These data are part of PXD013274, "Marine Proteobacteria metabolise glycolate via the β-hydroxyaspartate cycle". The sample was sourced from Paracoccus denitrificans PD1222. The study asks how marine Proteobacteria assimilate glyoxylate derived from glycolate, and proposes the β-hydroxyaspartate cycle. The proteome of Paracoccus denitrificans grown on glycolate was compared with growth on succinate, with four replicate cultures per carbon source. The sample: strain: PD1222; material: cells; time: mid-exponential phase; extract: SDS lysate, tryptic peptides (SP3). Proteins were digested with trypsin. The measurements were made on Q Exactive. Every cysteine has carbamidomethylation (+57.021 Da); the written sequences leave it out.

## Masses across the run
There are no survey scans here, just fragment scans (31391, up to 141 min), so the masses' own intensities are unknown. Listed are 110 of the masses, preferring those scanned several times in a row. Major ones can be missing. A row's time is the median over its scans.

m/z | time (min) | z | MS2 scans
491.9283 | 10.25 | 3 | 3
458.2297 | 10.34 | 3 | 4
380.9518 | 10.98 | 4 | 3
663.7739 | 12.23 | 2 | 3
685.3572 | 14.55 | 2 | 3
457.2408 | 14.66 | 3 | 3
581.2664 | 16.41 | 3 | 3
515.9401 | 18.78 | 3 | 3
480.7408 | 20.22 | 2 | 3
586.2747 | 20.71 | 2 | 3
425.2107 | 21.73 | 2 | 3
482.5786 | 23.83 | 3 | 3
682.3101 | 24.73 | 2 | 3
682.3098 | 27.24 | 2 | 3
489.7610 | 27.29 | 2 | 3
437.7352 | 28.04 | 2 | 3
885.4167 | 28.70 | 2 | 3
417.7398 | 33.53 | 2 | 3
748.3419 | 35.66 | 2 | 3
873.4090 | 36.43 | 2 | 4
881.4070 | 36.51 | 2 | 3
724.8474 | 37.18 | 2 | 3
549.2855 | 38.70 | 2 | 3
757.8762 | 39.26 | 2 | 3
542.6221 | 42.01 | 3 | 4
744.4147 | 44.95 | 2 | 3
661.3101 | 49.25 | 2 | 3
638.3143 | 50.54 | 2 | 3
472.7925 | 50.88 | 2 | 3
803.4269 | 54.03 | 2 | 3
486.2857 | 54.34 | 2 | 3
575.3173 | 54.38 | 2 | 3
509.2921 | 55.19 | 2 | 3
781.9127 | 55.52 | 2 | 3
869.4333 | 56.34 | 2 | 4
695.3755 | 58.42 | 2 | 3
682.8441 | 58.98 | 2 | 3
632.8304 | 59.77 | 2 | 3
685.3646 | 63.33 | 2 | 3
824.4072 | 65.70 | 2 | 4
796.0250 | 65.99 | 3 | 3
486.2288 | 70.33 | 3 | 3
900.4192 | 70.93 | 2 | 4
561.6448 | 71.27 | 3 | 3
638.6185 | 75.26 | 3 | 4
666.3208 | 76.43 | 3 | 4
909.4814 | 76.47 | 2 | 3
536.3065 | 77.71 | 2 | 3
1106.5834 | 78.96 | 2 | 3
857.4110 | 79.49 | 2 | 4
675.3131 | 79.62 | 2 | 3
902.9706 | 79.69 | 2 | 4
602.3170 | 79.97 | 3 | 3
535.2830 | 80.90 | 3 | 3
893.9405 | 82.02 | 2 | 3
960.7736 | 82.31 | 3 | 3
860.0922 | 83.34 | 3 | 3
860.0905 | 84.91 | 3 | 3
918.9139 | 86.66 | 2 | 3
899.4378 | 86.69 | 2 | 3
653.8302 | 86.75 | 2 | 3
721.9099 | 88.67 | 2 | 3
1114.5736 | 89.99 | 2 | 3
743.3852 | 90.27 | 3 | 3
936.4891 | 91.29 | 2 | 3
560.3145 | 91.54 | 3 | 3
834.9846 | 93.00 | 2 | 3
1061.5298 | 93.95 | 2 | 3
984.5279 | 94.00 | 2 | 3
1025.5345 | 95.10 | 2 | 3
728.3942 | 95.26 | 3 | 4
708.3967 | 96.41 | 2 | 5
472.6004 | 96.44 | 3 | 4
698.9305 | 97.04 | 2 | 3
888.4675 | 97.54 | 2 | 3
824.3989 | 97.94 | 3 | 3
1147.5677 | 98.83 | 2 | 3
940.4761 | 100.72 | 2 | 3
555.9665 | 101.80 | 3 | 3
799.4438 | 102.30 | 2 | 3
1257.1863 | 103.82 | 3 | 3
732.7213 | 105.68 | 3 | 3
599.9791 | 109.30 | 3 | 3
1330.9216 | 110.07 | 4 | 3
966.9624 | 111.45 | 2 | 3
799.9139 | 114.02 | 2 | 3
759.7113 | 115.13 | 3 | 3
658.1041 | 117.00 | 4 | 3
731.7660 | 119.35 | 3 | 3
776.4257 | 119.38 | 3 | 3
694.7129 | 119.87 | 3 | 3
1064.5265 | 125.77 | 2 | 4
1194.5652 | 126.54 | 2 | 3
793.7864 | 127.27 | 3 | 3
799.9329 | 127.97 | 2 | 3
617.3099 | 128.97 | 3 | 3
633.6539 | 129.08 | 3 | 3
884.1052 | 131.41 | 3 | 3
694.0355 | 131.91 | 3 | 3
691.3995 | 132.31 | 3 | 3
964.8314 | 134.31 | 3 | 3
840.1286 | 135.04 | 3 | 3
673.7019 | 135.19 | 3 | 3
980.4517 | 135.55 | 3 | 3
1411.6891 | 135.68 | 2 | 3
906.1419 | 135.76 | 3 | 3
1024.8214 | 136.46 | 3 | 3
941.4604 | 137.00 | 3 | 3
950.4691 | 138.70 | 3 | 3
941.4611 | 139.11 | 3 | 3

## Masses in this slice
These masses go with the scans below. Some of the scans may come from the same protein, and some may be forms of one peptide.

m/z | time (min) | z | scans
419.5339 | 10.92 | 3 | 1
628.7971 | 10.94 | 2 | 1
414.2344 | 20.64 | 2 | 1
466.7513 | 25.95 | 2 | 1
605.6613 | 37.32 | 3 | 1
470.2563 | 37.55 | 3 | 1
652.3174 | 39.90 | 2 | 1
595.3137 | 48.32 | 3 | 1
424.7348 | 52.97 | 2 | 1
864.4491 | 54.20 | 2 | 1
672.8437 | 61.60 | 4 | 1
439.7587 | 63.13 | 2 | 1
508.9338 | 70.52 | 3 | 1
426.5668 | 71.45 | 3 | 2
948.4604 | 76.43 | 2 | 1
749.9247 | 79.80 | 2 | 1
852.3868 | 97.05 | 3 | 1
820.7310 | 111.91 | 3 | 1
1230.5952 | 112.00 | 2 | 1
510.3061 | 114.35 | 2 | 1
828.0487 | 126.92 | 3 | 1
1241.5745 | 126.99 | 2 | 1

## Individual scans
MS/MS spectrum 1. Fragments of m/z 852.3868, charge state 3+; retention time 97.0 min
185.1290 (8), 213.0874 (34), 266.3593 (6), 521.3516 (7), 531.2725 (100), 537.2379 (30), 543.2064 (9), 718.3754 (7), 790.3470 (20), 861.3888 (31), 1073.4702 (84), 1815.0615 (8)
Fragment matches: {"531.27": "y5", "790.35": "y8 +GSD", "861.39": "y9 +A", "1073.47": "y11 +PD", "537.24": "y11 2+", "185.13": "b2 +LA", "718.38": "b7", "213.09": "internal PD", "543.21": "internal PDAGSD"}
What it could be:
1. LASGEFIGCFGLTEPDAGSDPAGMR (confidence 90%)

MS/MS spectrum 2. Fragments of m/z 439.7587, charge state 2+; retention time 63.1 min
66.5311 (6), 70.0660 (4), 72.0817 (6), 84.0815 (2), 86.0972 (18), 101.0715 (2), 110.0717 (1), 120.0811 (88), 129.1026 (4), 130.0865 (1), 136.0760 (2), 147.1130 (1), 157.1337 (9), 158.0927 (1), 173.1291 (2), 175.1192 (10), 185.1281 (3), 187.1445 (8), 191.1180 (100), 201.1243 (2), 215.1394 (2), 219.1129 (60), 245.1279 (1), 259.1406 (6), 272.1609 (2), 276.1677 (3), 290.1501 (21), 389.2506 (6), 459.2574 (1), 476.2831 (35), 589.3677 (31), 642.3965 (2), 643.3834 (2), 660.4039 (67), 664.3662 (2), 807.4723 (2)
Fragment matches: {"175.12": "y1 +R", "276.17": "y2 +T", "389.25": "y3 +L", "476.28": "y4 +S", "589.37": "y5 +L", "660.40": "y6 +A", "807.47": "y7 +F", "219.11": "b2 +AF", "290.15": "b3 +A", "158.09": "y1-NH3", "259.14": "y2-NH3", "459.26": "y4-NH3", "642.40": "y6-H2O", "643.38": "y6-NH3", "191.12": "a2", "157.13": "internal AL-CO", "173.13": "internal LS-CO", "185.13": "internal AL", "187.14": "internal LT-CO", "201.12": "internal LS", "215.14": "internal LT", "272.16": "internal ALS", "86.10": "immonium L/I", "120.08": "immonium F"}
What it could be:
1. AFALSLTR (confidence 99%)

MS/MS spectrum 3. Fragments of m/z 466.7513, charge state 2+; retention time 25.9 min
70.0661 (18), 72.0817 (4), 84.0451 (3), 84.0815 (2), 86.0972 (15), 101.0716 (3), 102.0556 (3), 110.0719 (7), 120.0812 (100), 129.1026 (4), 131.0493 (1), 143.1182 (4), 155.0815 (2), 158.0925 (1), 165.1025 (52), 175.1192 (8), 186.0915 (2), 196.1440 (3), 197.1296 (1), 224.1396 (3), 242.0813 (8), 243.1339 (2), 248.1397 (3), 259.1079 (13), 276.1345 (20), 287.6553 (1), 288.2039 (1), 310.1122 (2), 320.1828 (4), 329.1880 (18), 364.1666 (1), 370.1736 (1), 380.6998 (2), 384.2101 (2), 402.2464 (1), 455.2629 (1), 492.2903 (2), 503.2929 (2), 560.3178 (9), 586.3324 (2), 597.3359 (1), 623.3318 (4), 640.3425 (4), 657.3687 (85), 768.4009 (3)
Fragment matches: {"175.12": "y1 +R", "288.20": "y2 +L", "402.25": "y3 +N", "503.29": "y4 +T", "560.32": "y5 +G", "657.37": "y6 +P", "329.19": "y6 2+", "276.13": "b2 +FQ", "158.09": "y1-NH3", "640.34": "y6-NH3", "320.18": "y6-H2O 2+", "768.40": "y7-NH3", "384.21": "y7-H2O 2+", "259.11": "b2-NH3", "248.14": "a2", "155.08": "internal PG", "370.17": "internal PGTN", "70.07": "immonium P", "84.05": "immonium Q-NH3", "86.10": "immonium L/I", "101.07": "immonium Q", "120.08": "immonium F"}
What it could be:
1. FQPGTNLR (confidence 99%)

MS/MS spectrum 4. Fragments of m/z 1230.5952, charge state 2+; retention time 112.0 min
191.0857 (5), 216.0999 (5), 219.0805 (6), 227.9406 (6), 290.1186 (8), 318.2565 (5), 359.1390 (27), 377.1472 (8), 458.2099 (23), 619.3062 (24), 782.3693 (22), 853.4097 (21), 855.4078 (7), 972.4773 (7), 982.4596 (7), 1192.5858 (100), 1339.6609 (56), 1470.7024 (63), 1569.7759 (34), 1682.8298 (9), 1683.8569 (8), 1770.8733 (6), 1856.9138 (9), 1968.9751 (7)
Fragment matches: {"619.31": "y6", "782.37": "y7 +Y", "853.41": "y8 +A", "982.46": "y9 +E", "1192.59": "y11 +PI", "1339.66": "y12 +F", "1470.70": "y13 +M", "1569.78": "y14 +V", "1682.83": "y15 +L", "1856.91": "y17 +SS", "219.08": "b2 +SM", "290.12": "b3 +A", "377.15": "b4 +S", "359.14": "b4-H2O", "458.21": "b5-H2O", "972.48": "b10-H2O", "191.09": "a2", "216.10": "internal QS"}
What it could be:
1. SMASVQSSLVMFPIEAYGSEAQK (confidence 99%)

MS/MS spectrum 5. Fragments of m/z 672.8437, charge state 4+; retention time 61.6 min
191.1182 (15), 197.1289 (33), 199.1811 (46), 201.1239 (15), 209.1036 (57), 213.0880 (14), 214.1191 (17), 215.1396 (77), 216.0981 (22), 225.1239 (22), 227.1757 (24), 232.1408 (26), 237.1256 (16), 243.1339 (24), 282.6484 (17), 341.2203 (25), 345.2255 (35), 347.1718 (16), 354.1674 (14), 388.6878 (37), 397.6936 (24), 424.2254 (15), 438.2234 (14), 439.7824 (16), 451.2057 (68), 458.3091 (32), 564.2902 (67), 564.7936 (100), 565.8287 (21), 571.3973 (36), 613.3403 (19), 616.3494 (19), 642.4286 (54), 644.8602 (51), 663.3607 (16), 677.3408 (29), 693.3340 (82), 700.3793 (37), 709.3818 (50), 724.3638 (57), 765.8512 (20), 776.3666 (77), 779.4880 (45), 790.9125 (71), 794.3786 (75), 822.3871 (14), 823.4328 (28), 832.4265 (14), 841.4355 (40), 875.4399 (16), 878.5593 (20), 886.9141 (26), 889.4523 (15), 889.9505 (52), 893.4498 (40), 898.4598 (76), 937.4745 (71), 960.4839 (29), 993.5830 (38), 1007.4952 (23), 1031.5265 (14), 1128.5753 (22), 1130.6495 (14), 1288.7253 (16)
Fragment matches: {"232.14": "y2 +GR", "345.23": "y3 +L", "458.31": "y4 +I", "571.40": "y5 +L", "642.43": "y6 +A", "779.49": "y7 +H", "878.56": "y8 +V", "439.78": "y8 2+", "993.58": "y9 +D", "1130.65": "y10 +H", "565.83": "y10 2+", "616.35": "y11 2+ +T", "1288.73": "y12 +G", "644.86": "y12 2+", "709.38": "y13 2+ +E", "790.91": "y14 2+ +Y", "841.44": "y15 2+ +T", "898.46": "y16 2+ +N", "209.10": "b2 +HA", "451.21": "b4 +QN", "564.29": "b5 +L", "282.65": "b5 2+", "693.33": "b6 +E", "347.17": "b6 2+", "794.38": "b7 +T", "397.69": "b7 2+", "893.45": "b8 +V", "1007.50": "b9 +N", "700.38": "y13-H2O 2+", "832.43": "y15-H2O 2+", "889.45": "y16-H2O 2+", "889.95": "y16-NH3 2+", "776.37": "b7-H2O", "388.69": "b7-H2O 2+", "875.44": "b8-H2O", "438.22": "b8-H2O 2+", "199.18": "internal LI-CO", "201.12": "internal TV", "214.12": "internal VN", "215.14": "internal LE-CO", "216.10": "internal NT", "225.12": "internal LE-H2O", "227.18": "internal LI", "243.13": "internal LE"}
What it could be:
1. HAQNLETVNTYEGTHDVHALILGR (confidence 99%)

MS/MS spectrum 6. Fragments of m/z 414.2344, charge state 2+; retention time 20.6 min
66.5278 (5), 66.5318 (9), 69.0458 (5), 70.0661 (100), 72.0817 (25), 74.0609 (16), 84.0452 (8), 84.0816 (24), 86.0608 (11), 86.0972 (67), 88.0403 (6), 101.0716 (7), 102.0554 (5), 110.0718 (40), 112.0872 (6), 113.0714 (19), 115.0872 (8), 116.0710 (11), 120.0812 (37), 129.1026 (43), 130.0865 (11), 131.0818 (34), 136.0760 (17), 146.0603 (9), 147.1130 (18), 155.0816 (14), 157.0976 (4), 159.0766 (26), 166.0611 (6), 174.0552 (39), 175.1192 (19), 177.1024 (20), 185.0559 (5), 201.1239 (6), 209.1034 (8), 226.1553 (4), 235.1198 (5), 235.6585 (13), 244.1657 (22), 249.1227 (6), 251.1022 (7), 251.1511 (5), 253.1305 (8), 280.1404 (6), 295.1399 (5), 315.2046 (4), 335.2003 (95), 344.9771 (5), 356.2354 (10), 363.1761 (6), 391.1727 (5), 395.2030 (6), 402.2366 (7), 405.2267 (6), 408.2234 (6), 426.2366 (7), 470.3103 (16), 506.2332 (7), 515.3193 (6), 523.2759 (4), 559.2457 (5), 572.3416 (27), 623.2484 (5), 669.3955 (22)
Fragment matches: {"147.11": "y1 +K", "244.17": "y2 +P", "315.20": "y3 +A", "402.24": "y4 +S", "515.32": "y5 +L", "572.34": "y6 +G", "669.40": "y7 +P", "335.20": "y7 2+", "159.08": "b2 +GT", "426.24": "b5 +PGL", "129.10": "y1-H2O", "130.09": "y1-NH3", "226.16": "y2-H2O", "295.14": "b4-H2O", "408.22": "b5-H2O", "131.08": "a2", "405.23": "precursor-H2O 2+", "155.08": "internal PG", "201.12": "internal LS", "70.07": "immonium P", "74.06": "immonium T", "84.08": "immonium K-NH3", "86.10": "immonium L/I"}
What it could be:
1. GTPGLSAPK (confidence 99%)

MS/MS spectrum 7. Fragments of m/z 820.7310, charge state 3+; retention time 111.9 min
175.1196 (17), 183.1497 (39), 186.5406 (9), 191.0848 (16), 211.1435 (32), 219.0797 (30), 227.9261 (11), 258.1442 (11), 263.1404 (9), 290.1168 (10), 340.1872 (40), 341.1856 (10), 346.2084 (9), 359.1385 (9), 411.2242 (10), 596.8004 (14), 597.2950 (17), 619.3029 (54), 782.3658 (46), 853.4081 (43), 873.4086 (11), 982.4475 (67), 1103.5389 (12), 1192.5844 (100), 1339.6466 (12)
Same neutral mass as scan 4, in a different charge state and at about the same time. The peaks in common include that scan's b2, b3, y6, y7, y8, y9, y11 and y12.
Fragment matches: {"346.21": "y3 +AQK", "619.30": "y6 +GSE", "782.37": "y7 +Y", "853.41": "y8 +A", "982.45": "y9 +E", "1192.58": "y11 +PI", "596.80": "y11 2+", "1339.65": "y12 +F", "219.08": "b2 +SM", "290.12": "b3 +A", "258.14": "y2-NH3", "359.14": "b4-H2O", "873.41": "b9-H2O", "191.08": "a2", "183.15": "internal PI-CO", "211.14": "internal PI", "340.19": "internal PIE", "411.22": "internal PIEA"}
What it could be:
1. SMASVQSSLVMFPIEAYGSEAQK (confidence 90%)

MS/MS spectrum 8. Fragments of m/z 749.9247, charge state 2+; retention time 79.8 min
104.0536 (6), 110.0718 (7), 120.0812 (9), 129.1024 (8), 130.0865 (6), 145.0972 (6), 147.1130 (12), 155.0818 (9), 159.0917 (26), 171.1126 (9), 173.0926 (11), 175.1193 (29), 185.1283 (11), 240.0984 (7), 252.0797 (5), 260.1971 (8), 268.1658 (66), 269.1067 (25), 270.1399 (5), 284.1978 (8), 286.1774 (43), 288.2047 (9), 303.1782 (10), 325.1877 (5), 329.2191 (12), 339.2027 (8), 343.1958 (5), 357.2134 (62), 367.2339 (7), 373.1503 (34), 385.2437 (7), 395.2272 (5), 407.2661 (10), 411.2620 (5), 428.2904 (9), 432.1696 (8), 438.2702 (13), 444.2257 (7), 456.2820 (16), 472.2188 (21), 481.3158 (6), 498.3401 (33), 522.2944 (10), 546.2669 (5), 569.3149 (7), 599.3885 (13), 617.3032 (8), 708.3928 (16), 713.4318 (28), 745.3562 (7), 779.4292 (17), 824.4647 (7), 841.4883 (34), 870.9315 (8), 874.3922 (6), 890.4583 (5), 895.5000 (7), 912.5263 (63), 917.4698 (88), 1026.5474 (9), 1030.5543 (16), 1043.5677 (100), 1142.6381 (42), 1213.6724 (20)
Fragment matches: {"175.12": "y1 +R", "288.20": "y2 +L", "498.34": "y4 +PI", "599.39": "y5 +T", "713.43": "y6 +N", "841.49": "y7 +Q", "912.53": "y8 +A", "1043.57": "y9 +M", "1142.64": "y10 +V", "1213.67": "y11 +A", "173.09": "b2 +AT", "286.18": "b3 +L", "357.21": "b4 +A", "456.28": "b5 +V", "481.32": "y4-NH3", "824.46": "y7-NH3", "895.50": "y8-NH3", "1026.55": "y9-NH3", "155.08": "b2-H2O", "268.17": "b3-H2O", "339.20": "b4-H2O", "438.27": "b5-H2O", "569.31": "b6-H2O", "145.10": "a2", "329.22": "a4", "428.29": "a5", "171.11": "internal AV", "185.13": "internal LA", "284.20": "internal LAV", "385.24": "internal TLAV", "104.05": "immonium M"}
What it could be:
1. ATLAVMAQNTPILR (confidence 99%)

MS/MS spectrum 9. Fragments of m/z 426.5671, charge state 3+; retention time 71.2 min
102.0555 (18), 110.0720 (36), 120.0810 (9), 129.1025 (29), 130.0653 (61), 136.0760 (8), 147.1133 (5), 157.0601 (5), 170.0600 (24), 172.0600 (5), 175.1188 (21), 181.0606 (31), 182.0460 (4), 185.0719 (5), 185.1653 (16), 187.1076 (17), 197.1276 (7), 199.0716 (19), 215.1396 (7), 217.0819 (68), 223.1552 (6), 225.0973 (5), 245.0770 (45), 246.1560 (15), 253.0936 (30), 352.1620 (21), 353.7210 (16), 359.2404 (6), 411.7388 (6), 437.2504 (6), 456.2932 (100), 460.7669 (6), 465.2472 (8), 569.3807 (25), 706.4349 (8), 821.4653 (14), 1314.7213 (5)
Fragment matches: {"175.12": "y1 +R", "359.24": "y3 +AL", "456.29": "y4 +P", "569.38": "y5 +L", "706.43": "y6 +H", "353.72": "y6 2+", "821.47": "y7 +D", "460.77": "y8 2+ +V", "245.08": "b2 +DE", "217.08": "a2", "225.10": "internal DH-CO", "253.09": "internal DH", "352.16": "internal VDH", "465.25": "internal LVDH", "102.06": "immonium E", "110.07": "immonium H"}
What it could be:
1. DELVDHLPALR (confidence 99%)

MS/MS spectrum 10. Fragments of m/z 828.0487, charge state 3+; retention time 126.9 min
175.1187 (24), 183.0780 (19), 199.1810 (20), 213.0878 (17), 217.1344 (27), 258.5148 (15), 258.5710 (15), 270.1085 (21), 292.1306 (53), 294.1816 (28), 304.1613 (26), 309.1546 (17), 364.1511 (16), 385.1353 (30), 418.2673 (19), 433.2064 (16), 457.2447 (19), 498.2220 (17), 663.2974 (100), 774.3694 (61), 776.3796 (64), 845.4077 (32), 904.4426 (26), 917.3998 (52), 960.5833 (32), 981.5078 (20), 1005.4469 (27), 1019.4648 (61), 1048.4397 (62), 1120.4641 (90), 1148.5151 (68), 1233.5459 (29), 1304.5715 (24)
Fragment matches: {"175.12": "y1 +R", "304.16": "y2 +E", "433.21": "y3 +E", "663.30": "y5 +TE", "776.38": "y6 +L", "904.44": "y7 +Q", "1019.46": "y8 +D", "1148.52": "y9 +E"}
What it could be:
1. GSPFSWSDPFLLEDQLTEEER (confidence 90%)

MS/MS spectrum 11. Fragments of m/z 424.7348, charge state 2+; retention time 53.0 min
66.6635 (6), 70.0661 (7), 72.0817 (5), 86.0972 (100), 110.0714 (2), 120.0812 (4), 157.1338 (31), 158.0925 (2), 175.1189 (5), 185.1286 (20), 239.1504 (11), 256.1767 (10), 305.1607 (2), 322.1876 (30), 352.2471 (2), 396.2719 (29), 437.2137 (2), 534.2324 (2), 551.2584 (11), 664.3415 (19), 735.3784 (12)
Fragment matches: {"175.12": "y1 +R", "322.19": "y2 +F", "437.21": "y3 +D", "551.26": "y4 +N", "664.34": "y5 +L", "735.38": "y6 +A", "185.13": "b2 +LA", "158.09": "y1-NH3", "305.16": "y2-NH3", "534.23": "y4-NH3", "157.13": "a2", "86.10": "immonium L/I", "120.08": "immonium F"}
What it could be:
1. LALNDFR (confidence 99%)

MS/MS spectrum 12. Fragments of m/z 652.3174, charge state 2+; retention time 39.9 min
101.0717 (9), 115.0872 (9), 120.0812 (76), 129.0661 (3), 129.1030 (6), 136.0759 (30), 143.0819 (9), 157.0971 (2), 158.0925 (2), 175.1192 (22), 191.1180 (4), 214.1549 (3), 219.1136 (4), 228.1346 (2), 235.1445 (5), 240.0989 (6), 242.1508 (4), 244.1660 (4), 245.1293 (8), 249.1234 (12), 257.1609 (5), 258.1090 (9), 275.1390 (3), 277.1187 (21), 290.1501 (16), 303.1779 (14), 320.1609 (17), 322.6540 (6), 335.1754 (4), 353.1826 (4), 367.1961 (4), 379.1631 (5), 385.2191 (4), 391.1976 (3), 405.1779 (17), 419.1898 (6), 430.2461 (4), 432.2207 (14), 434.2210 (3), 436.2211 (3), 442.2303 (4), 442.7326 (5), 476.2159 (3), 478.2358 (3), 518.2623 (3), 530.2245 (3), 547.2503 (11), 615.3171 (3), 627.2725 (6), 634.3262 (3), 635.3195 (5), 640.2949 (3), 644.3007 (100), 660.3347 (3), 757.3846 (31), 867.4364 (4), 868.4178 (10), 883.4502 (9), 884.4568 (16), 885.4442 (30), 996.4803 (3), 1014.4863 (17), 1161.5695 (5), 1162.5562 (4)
Fragment matches: {"175.12": "y1 +R", "303.18": "y2 +Q", "432.22": "y3 +E", "644.30": "y5 +PD", "322.65": "y5 2+", "885.44": "y7 +QL", "1014.49": "y8 +E", "143.08": "b2 +AA", "290.15": "b3 +F", "419.19": "b4 +E", "547.25": "b5 +Q", "660.33": "b6 +L", "757.38": "b7 +P", "158.09": "y1-NH3", "627.27": "y5-NH3", "867.44": "y7-H2O", "868.42": "y7-NH3", "434.22": "y7-H2O 2+", "996.48": "y8-H2O", "530.22": "b5-NH3", "115.09": "a2", "391.20": "a4", "191.12": "internal AF-CO", "214.15": "internal QL-CO", "219.11": "internal AF", "240.10": "internal EQ-H2O", "242.15": "internal QL", "249.12": "internal FE-CO", "258.11": "internal EQ", "277.12": "internal FE", "405.18": "internal FEQ", "476.22": "internal AFEQ", "518.26": "internal FEQL", "101.07": "immonium Q", "120.08": "immonium F"}
What it could be:
1. AAFEQLPDEQR (confidence 99%)

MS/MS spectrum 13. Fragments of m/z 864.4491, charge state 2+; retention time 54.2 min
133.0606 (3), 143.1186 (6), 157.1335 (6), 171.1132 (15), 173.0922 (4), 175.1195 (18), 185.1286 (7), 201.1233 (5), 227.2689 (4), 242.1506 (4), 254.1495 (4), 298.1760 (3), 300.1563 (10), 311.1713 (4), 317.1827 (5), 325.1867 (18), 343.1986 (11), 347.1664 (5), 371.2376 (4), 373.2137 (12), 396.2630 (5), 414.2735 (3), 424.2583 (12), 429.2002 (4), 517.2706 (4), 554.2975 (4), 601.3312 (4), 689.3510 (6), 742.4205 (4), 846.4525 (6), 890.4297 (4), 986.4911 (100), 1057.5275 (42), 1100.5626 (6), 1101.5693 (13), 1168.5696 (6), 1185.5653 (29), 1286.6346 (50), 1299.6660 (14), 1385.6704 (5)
Fragment matches: {"175.12": "y1 +R", "347.17": "y3 +GD", "517.27": "y5 +GL", "689.35": "y7 +AT", "986.49": "y10 +PAE", "1057.53": "y11 +A", "1286.63": "y13 +TQ", "171.11": "b2 +GI", "242.15": "b3 +A", "343.20": "b4 +T", "742.42": "b8", "1168.57": "y12-NH3", "325.19": "b4-H2O", "424.26": "b5-H2O", "143.12": "a2", "157.13": "internal IA-CO", "173.09": "internal AT", "185.13": "internal IA", "201.12": "internal TV"}
What it could be:
1. GIATVTQAPAEATGLGDR (confidence 99%)

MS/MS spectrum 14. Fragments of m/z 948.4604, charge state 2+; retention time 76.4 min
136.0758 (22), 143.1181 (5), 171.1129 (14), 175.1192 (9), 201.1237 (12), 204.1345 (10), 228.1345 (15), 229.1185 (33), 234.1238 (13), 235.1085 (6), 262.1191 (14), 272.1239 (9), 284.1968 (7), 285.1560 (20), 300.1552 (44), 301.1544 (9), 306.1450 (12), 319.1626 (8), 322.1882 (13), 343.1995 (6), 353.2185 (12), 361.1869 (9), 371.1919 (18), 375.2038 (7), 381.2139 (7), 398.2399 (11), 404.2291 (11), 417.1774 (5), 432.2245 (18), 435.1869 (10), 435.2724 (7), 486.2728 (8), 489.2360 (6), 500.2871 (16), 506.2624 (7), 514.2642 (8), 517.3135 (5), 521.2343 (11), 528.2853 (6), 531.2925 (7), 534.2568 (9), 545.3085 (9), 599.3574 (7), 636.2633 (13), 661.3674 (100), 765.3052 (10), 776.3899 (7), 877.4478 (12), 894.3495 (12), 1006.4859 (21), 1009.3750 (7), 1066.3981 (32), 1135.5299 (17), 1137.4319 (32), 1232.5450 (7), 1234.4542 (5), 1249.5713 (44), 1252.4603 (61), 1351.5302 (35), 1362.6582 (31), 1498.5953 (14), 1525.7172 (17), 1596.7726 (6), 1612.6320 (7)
Fragment matches: {"175.12": "y1 +R", "322.19": "y2 +F", "435.27": "y3 +I", "661.37": "y5 +PE", "776.39": "y6 +D", "877.45": "y7 +T", "1006.49": "y8 +E", "1135.53": "y9 +E", "1249.57": "y10 +N", "1362.66": "y11 +L", "1525.72": "y12 +Y", "229.12": "b2 +VE", "300.16": "b3 +A", "371.19": "b4 +A", "534.26": "b5 +Y", "1232.55": "y10-NH3", "201.12": "a2", "343.20": "a4", "506.26": "a5", "228.13": "internal LN", "235.11": "internal AY", "272.12": "internal EAA", "306.15": "internal AAY", "435.19": "internal EAAY", "136.08": "immonium Y"}
What it could be:
1. VEAAYLNEETDPEIFR (confidence 90%)

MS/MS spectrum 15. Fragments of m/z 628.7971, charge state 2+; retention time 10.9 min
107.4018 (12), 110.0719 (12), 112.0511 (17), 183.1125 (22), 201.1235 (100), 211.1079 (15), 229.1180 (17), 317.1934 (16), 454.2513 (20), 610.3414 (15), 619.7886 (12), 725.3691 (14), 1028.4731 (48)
Fragment matches: {"317.19": "y3 +AAR", "454.25": "y4 +H", "610.34": "y6 +GV", "725.37": "y7 +D", "1028.47": "y10 +SDT", "229.12": "b2 +EV", "211.11": "b2-H2O", "201.12": "a2", "619.79": "precursor-H2O 2+", "110.07": "immonium H"}
What it could be:
1. EVSDTDGVHAAR (confidence 90%)

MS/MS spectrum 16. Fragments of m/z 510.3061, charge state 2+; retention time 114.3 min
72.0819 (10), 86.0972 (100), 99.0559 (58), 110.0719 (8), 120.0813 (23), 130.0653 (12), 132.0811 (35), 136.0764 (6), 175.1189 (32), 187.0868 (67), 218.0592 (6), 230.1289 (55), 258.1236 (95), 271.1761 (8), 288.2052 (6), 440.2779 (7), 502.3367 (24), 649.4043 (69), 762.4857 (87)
Fragment matches: {"175.12": "y1 +R", "288.21": "y2 +L", "502.34": "y4 +TI", "649.40": "y5 +F", "762.49": "y6 +L", "258.12": "b2 +AW", "271.18": "y2-NH3", "230.13": "a2", "86.10": "immonium L/I", "120.08": "immonium F"}
What it could be:
1. AWLFTILR (confidence 99%)

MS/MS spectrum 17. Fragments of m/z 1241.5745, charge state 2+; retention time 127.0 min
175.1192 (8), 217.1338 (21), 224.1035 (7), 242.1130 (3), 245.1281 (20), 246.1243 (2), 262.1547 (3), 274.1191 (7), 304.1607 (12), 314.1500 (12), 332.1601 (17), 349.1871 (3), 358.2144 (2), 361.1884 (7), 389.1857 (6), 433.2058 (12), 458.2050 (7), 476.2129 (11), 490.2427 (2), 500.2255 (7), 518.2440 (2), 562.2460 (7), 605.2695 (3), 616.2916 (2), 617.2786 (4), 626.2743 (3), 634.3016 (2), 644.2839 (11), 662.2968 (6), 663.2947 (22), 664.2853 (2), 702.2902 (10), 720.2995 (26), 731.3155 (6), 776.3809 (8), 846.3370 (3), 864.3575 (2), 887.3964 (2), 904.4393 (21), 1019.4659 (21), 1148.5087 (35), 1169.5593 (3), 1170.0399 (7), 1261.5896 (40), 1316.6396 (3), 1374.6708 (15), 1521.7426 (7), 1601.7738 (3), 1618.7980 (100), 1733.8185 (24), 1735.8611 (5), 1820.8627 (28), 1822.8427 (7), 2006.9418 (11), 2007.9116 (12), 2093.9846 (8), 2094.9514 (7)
Same neutral mass as scan 10, in a different charge state and at about the same time. Recurring here: that scan's y1, y2, y3, y5, y6, y7, y8 and y9.
Fragment matches: {"175.12": "y1 +R", "304.16": "y2 +E", "433.21": "y3 +E", "562.25": "y4 +E", "663.29": "y5 +T", "776.38": "y6 +L", "904.44": "y7 +Q", "1019.47": "y8 +D", "1148.51": "y9 +E", "1261.59": "y10 +L", "1374.67": "y11 +L", "1521.74": "y12 +F", "1618.80": "y13 +P", "1733.82": "y14 +D", "1820.86": "y15 +S", "2006.94": "y16 +W", "2093.98": "y17 +S", "1169.56": "y19 2+ +PF", "242.11": "b3 +GSP", "389.19": "b4 +F", "476.21": "b5 +S", "662.30": "b6 +W", "864.36": "b8 +SD", "1601.77": "y13-NH3", "224.10": "b3-H2O", "458.21": "b5-H2O", "644.28": "b6-H2O", "731.32": "b7-H2O", "846.34": "b8-H2O", "1316.64": "b12-H2O", "361.19": "a4", "634.30": "a6", "217.13": "internal PF-CO", "245.13": "internal PF", "246.12": "internal SW-CO", "274.12": "internal SW", "314.15": "internal SPF-H2O", "332.16": "internal SPF", "358.21": "internal PFL", "518.24": "internal PFSW", "605.27": "internal PFSWS", "720.30": "internal PFSWSD"}
What it could be:
1. GSPFSWSDPFLLEDQLTEEER (confidence 99%)

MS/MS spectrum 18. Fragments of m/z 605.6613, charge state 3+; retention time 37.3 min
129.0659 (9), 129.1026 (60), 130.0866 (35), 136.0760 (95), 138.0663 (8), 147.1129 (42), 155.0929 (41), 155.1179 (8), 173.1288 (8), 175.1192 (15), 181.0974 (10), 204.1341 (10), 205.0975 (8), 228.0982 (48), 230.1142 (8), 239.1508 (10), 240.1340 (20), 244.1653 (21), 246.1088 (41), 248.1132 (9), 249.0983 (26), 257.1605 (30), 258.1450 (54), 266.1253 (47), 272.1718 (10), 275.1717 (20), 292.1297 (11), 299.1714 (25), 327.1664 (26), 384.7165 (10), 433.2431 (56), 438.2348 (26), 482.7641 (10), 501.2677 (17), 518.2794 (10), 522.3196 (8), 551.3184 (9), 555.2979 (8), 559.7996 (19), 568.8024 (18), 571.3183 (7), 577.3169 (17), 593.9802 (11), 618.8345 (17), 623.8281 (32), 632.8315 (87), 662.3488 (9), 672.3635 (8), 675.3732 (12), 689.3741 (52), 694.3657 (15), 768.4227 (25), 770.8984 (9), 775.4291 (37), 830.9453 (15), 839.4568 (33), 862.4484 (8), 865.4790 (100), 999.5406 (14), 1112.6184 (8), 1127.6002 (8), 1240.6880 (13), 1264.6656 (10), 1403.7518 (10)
Fragment matches: {"147.11": "y1 +K", "275.17": "y2 +Q", "438.23": "y3 +Y", "551.32": "y4 +L", "775.43": "y13 2+", "839.46": "y14 2+ +Q", "266.13": "b2 +HQ", "482.76": "b8 2+", "518.28": "b9 2+ +A", "568.80": "b10 2+ +T", "1264.67": "b11 +Q", "632.83": "b11 2+", "689.37": "b12 2+ +L", "770.90": "b13 2+ +Y", "129.10": "y1-H2O", "130.09": "y1-NH3", "257.16": "y2-H2O", "258.15": "y2-NH3", "662.35": "y5-NH3", "830.95": "y14-NH3 2+", "248.11": "b2-H2O", "249.10": "b2-NH3", "559.80": "b10-H2O 2+", "623.83": "b11-H2O 2+", "230.11": "internal TQ", "292.13": "internal YQ", "136.08": "immonium Y"}
What it could be:
1. HQFNRPLAATQLYQK (confidence 99%)

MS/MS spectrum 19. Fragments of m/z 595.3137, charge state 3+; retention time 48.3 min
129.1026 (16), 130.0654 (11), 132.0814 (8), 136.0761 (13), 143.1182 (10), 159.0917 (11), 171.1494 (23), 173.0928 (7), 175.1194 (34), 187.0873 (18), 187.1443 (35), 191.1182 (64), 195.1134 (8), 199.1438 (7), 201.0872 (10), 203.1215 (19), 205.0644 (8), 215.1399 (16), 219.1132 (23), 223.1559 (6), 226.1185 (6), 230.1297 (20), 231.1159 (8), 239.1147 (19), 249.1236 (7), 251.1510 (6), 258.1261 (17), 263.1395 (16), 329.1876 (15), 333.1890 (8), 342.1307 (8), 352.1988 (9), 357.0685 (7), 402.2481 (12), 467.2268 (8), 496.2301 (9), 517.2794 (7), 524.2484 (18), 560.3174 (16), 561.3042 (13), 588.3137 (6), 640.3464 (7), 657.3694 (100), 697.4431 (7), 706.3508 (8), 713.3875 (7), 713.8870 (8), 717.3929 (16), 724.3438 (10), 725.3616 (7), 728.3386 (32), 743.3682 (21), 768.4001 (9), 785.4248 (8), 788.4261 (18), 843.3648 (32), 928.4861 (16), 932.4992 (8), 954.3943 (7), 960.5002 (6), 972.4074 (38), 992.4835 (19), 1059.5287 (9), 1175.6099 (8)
Compared with scan 3, this peptide measures about 851.43 Da heavier. Shared peaks include that scan's y1, y3, y5, y6 and y6 2+.
Fragment matches: {"175.12": "y1 +R", "402.25": "y3 +NL", "560.32": "y5 +GT", "657.37": "y6 +P", "329.19": "y6 2+", "785.42": "y7 +Q", "932.50": "y8 +F", "1175.61": "y10 +DK", "588.31": "y10 2+", "713.39": "y12 2+ +HI", "258.13": "b2 +AW", "496.23": "b4 +TH", "724.34": "b6 +ID", "640.35": "y6-NH3", "768.40": "y7-NH3", "230.13": "a2", "352.20": "internal THI", "467.23": "internal THID", "159.09": "immonium W", "713.89": "y12 2+ 13C"}
What it could be:
1. AWTHIDKFQPGTNLR (confidence 99%)
Looks chimeric with: VVGM[+15.9949]AGVLDSAR, charge 2, m/z 595.81; its peaks: b2 199.14, y3 333.19, y5 561.30, y7 717.39, y8 788.43, y10 992.48

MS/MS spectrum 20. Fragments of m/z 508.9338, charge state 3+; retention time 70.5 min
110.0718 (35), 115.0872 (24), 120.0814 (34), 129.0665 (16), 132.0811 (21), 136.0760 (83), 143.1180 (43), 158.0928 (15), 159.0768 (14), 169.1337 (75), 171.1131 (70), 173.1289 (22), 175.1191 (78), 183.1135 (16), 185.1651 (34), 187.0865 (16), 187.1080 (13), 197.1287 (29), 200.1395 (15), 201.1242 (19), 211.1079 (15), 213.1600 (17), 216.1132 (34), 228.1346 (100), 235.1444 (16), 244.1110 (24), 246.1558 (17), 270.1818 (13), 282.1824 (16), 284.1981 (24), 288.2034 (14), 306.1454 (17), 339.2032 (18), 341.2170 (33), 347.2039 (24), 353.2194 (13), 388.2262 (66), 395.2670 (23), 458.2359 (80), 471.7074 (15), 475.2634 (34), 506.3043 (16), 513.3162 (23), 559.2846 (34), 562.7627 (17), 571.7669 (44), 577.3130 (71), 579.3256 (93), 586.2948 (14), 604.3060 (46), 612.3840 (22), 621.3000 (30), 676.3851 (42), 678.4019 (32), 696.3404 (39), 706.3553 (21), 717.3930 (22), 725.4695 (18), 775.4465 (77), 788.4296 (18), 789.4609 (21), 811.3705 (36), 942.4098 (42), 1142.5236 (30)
Fragment matches: {"175.12": "y1 +R", "458.24": "y4 +PGE", "559.28": "y5 +T", "696.34": "y6 +H", "811.37": "y7 +D", "942.41": "y8 +M", "471.71": "y8 2+", "1142.52": "y10 +SL", "571.77": "y10 2+", "621.30": "y11 2+ +V", "706.36": "y13 2+ +GI", "171.11": "b2 +IG", "284.20": "b3 +I", "158.09": "y1-NH3", "562.76": "y10-H2O 2+", "143.12": "a2", "270.18": "internal GIV", "110.07": "immonium H"}
What it could be:
1. IGIVSLMDHTPGER (confidence 99%)

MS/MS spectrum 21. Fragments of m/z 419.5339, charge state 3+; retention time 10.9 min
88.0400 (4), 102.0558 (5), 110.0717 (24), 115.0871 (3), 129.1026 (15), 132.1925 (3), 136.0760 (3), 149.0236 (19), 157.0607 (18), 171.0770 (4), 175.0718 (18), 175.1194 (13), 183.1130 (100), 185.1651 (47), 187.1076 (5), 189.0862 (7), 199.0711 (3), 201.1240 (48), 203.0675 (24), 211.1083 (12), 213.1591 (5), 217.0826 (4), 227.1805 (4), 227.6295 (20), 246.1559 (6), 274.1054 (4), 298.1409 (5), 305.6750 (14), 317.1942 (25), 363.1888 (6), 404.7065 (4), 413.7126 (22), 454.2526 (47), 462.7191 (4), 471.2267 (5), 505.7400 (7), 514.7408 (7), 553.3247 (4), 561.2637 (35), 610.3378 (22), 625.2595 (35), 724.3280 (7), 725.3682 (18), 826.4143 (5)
The same neutral mass as scan 15, at another charge and at about the same time. Shared peaks include scan 15's y3, y4, y6 and y7.
Fragment matches: {"175.12": "y1 +R", "246.16": "y2 +A", "317.19": "y3 +A", "454.25": "y4 +H", "227.63": "y4 2+", "553.32": "y5 +V", "610.34": "y6 +G", "305.68": "y6 2+", "725.37": "y7 +D", "363.19": "y7 2+", "826.41": "y8 +T", "413.71": "y8 2+", "471.23": "y9 2+ +D", "514.74": "y10 2+ +S", "404.71": "y8-H2O 2+", "462.72": "y9-NH3 2+", "505.74": "y10-H2O 2+", "211.11": "b2-H2O", "298.14": "b3-H2O", "102.06": "a1", "201.12": "a2", "175.07": "internal SD-CO", "187.11": "internal VS", "189.09": "internal DT-CO", "199.07": "internal DT-H2O", "203.07": "internal SD", "217.08": "internal DT", "274.11": "internal TDG", "88.04": "immonium D", "110.07": "immonium H"}
What it could be:
1. EVSDTDGVHAAR (confidence 99%)

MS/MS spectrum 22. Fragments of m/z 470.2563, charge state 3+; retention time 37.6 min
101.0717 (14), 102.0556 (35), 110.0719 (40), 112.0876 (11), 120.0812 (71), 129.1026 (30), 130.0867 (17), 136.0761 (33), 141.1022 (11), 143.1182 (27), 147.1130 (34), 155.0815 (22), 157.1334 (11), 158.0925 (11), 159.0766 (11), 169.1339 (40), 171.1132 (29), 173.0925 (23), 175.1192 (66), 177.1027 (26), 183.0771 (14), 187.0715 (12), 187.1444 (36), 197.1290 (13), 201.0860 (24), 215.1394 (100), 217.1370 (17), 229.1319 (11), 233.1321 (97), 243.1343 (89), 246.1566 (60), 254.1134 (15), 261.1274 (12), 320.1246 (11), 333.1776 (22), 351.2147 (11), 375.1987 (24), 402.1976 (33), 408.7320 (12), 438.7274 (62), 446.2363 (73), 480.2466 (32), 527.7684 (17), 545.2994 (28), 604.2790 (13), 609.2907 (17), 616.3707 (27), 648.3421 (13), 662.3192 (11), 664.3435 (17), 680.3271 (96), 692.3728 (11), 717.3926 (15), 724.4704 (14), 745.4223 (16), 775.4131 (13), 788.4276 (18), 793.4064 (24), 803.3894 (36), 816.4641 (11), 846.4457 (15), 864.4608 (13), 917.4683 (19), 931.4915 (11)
Fragment matches: {"175.12": "y1 +R", "246.16": "y2 +A", "375.20": "y3 +E", "446.24": "y4 +A", "545.30": "y5 +V", "717.39": "y7 +TA", "788.43": "y8 +A", "917.47": "y9 +E", "527.77": "y10 2+ +H", "648.34": "y13 2+ +GAL", "171.11": "b2 +LG", "692.37": "b7", "864.46": "b9 +TA", "158.09": "y1-NH3", "229.13": "y2-NH3", "775.41": "b8-H2O", "846.45": "b9-H2O", "143.12": "a2", "102.06": "immonium E", "110.07": "immonium H", "112.09": "immonium R-NH3"}
What it could be:
1. LGALHEATAVAEAR (confidence 99%)

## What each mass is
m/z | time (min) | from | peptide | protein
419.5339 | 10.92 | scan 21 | EVSDTDGVHAAR | RNA polymerase sigma factor (A1B5W0)
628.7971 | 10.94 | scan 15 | EVSDTDGVHAAR | RNA polymerase sigma factor (A1B5W0)
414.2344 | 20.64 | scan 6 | GTPGLSAPK | glutaryl-CoA dehydrogenase (ETF) (A1BAD2)
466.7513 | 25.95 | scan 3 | FQPGTNLR | RNA polymerase sigma factor (A1B5W0)
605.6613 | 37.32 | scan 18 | HQFNRPLAATQLYQK | glutaryl-CoA dehydrogenase (ETF) (A1BAD2)
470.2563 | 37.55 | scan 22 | LGALHEATAVAEAR | Phosphonate metabolism protein PhnM (A1BBE1)
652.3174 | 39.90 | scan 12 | AAFEQLPDEQR | RNA polymerase sigma factor (A1B5W0)
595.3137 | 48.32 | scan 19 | AWTHIDKFQPGTNLR | RNA polymerase sigma factor (A1B5W0)
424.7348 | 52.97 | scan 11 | LALNDFR | RNA polymerase sigma factor (A1B5W0)
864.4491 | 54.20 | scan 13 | GIATVTQAPAEATGLGDR | Phosphonate metabolism protein PhnM (A1BBE1)
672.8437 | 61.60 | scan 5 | HAQNLETVNTYEGTHDVHALILGR | glutaryl-CoA dehydrogenase (ETF) (A1BAD2)
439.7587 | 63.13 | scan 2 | AFALSLTR | RNA polymerase sigma factor (A1B5W0)
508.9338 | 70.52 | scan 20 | IGIVSLMDHTPGER | Phosphonate metabolism protein PhnM (A1BBE1)
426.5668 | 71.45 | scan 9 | DELVDHLPALR | RNA polymerase sigma factor (A1B5W0)
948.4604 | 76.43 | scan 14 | VEAAYLNEETDPEIFR | glutaryl-CoA dehydrogenase (ETF) (A1BAD2)
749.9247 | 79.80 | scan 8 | ATLAVMAQNTPILR | RNA polymerase sigma factor (A1B5W0)
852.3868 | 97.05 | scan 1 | LASGEFIGCFGLTEPDAGSDPAGMR | glutaryl-CoA dehydrogenase (ETF) (A1BAD2)
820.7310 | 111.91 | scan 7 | SMASVQSSLVMFPIEAYGSEAQK | glutaryl-CoA dehydrogenase (ETF) (A1BAD2)
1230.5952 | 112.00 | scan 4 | SMASVQSSLVMFPIEAYGSEAQK | glutaryl-CoA dehydrogenase (ETF) (A1BAD2)
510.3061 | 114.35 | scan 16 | AWLFTILR | RNA polymerase sigma factor (A1B5W0)
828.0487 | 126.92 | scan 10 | GSPFSWSDPFLLEDQLTEEER | glutaryl-CoA dehydrogenase (ETF) (A1BAD2)
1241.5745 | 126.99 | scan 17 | GSPFSWSDPFLLEDQLTEEER | glutaryl-CoA dehydrogenase (ETF) (A1BAD2)

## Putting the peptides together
- Scans 1, 4, 5, 6, 7, 10, 14, 17 and 18: 7 peptides of glutaryl-CoA dehydrogenase (ETF) (Pden_4412, A1BAD2). These scans cover residues 12-32, 50-65, 107-129, 136-160, 209-217, 288-302 and 371-394 of its 403 residues.
- Scans 2, 3, 8, 9, 11, 12, 15, 16, 19 and 21: 9 peptides of RNA polymerase sigma factor (Pden_2820, A1B5W0). These scans cover residues 20-38, 54-76, 89-100, 111-128 and 184-197 of its 197 residues.
- Scans 13, 20 and 22: 3 peptides of Phosphonate metabolism protein PhnM (Pden_4774, A1BBE1). These scans cover residues 162-175, 212-225 and 329-346 of its 380 residues.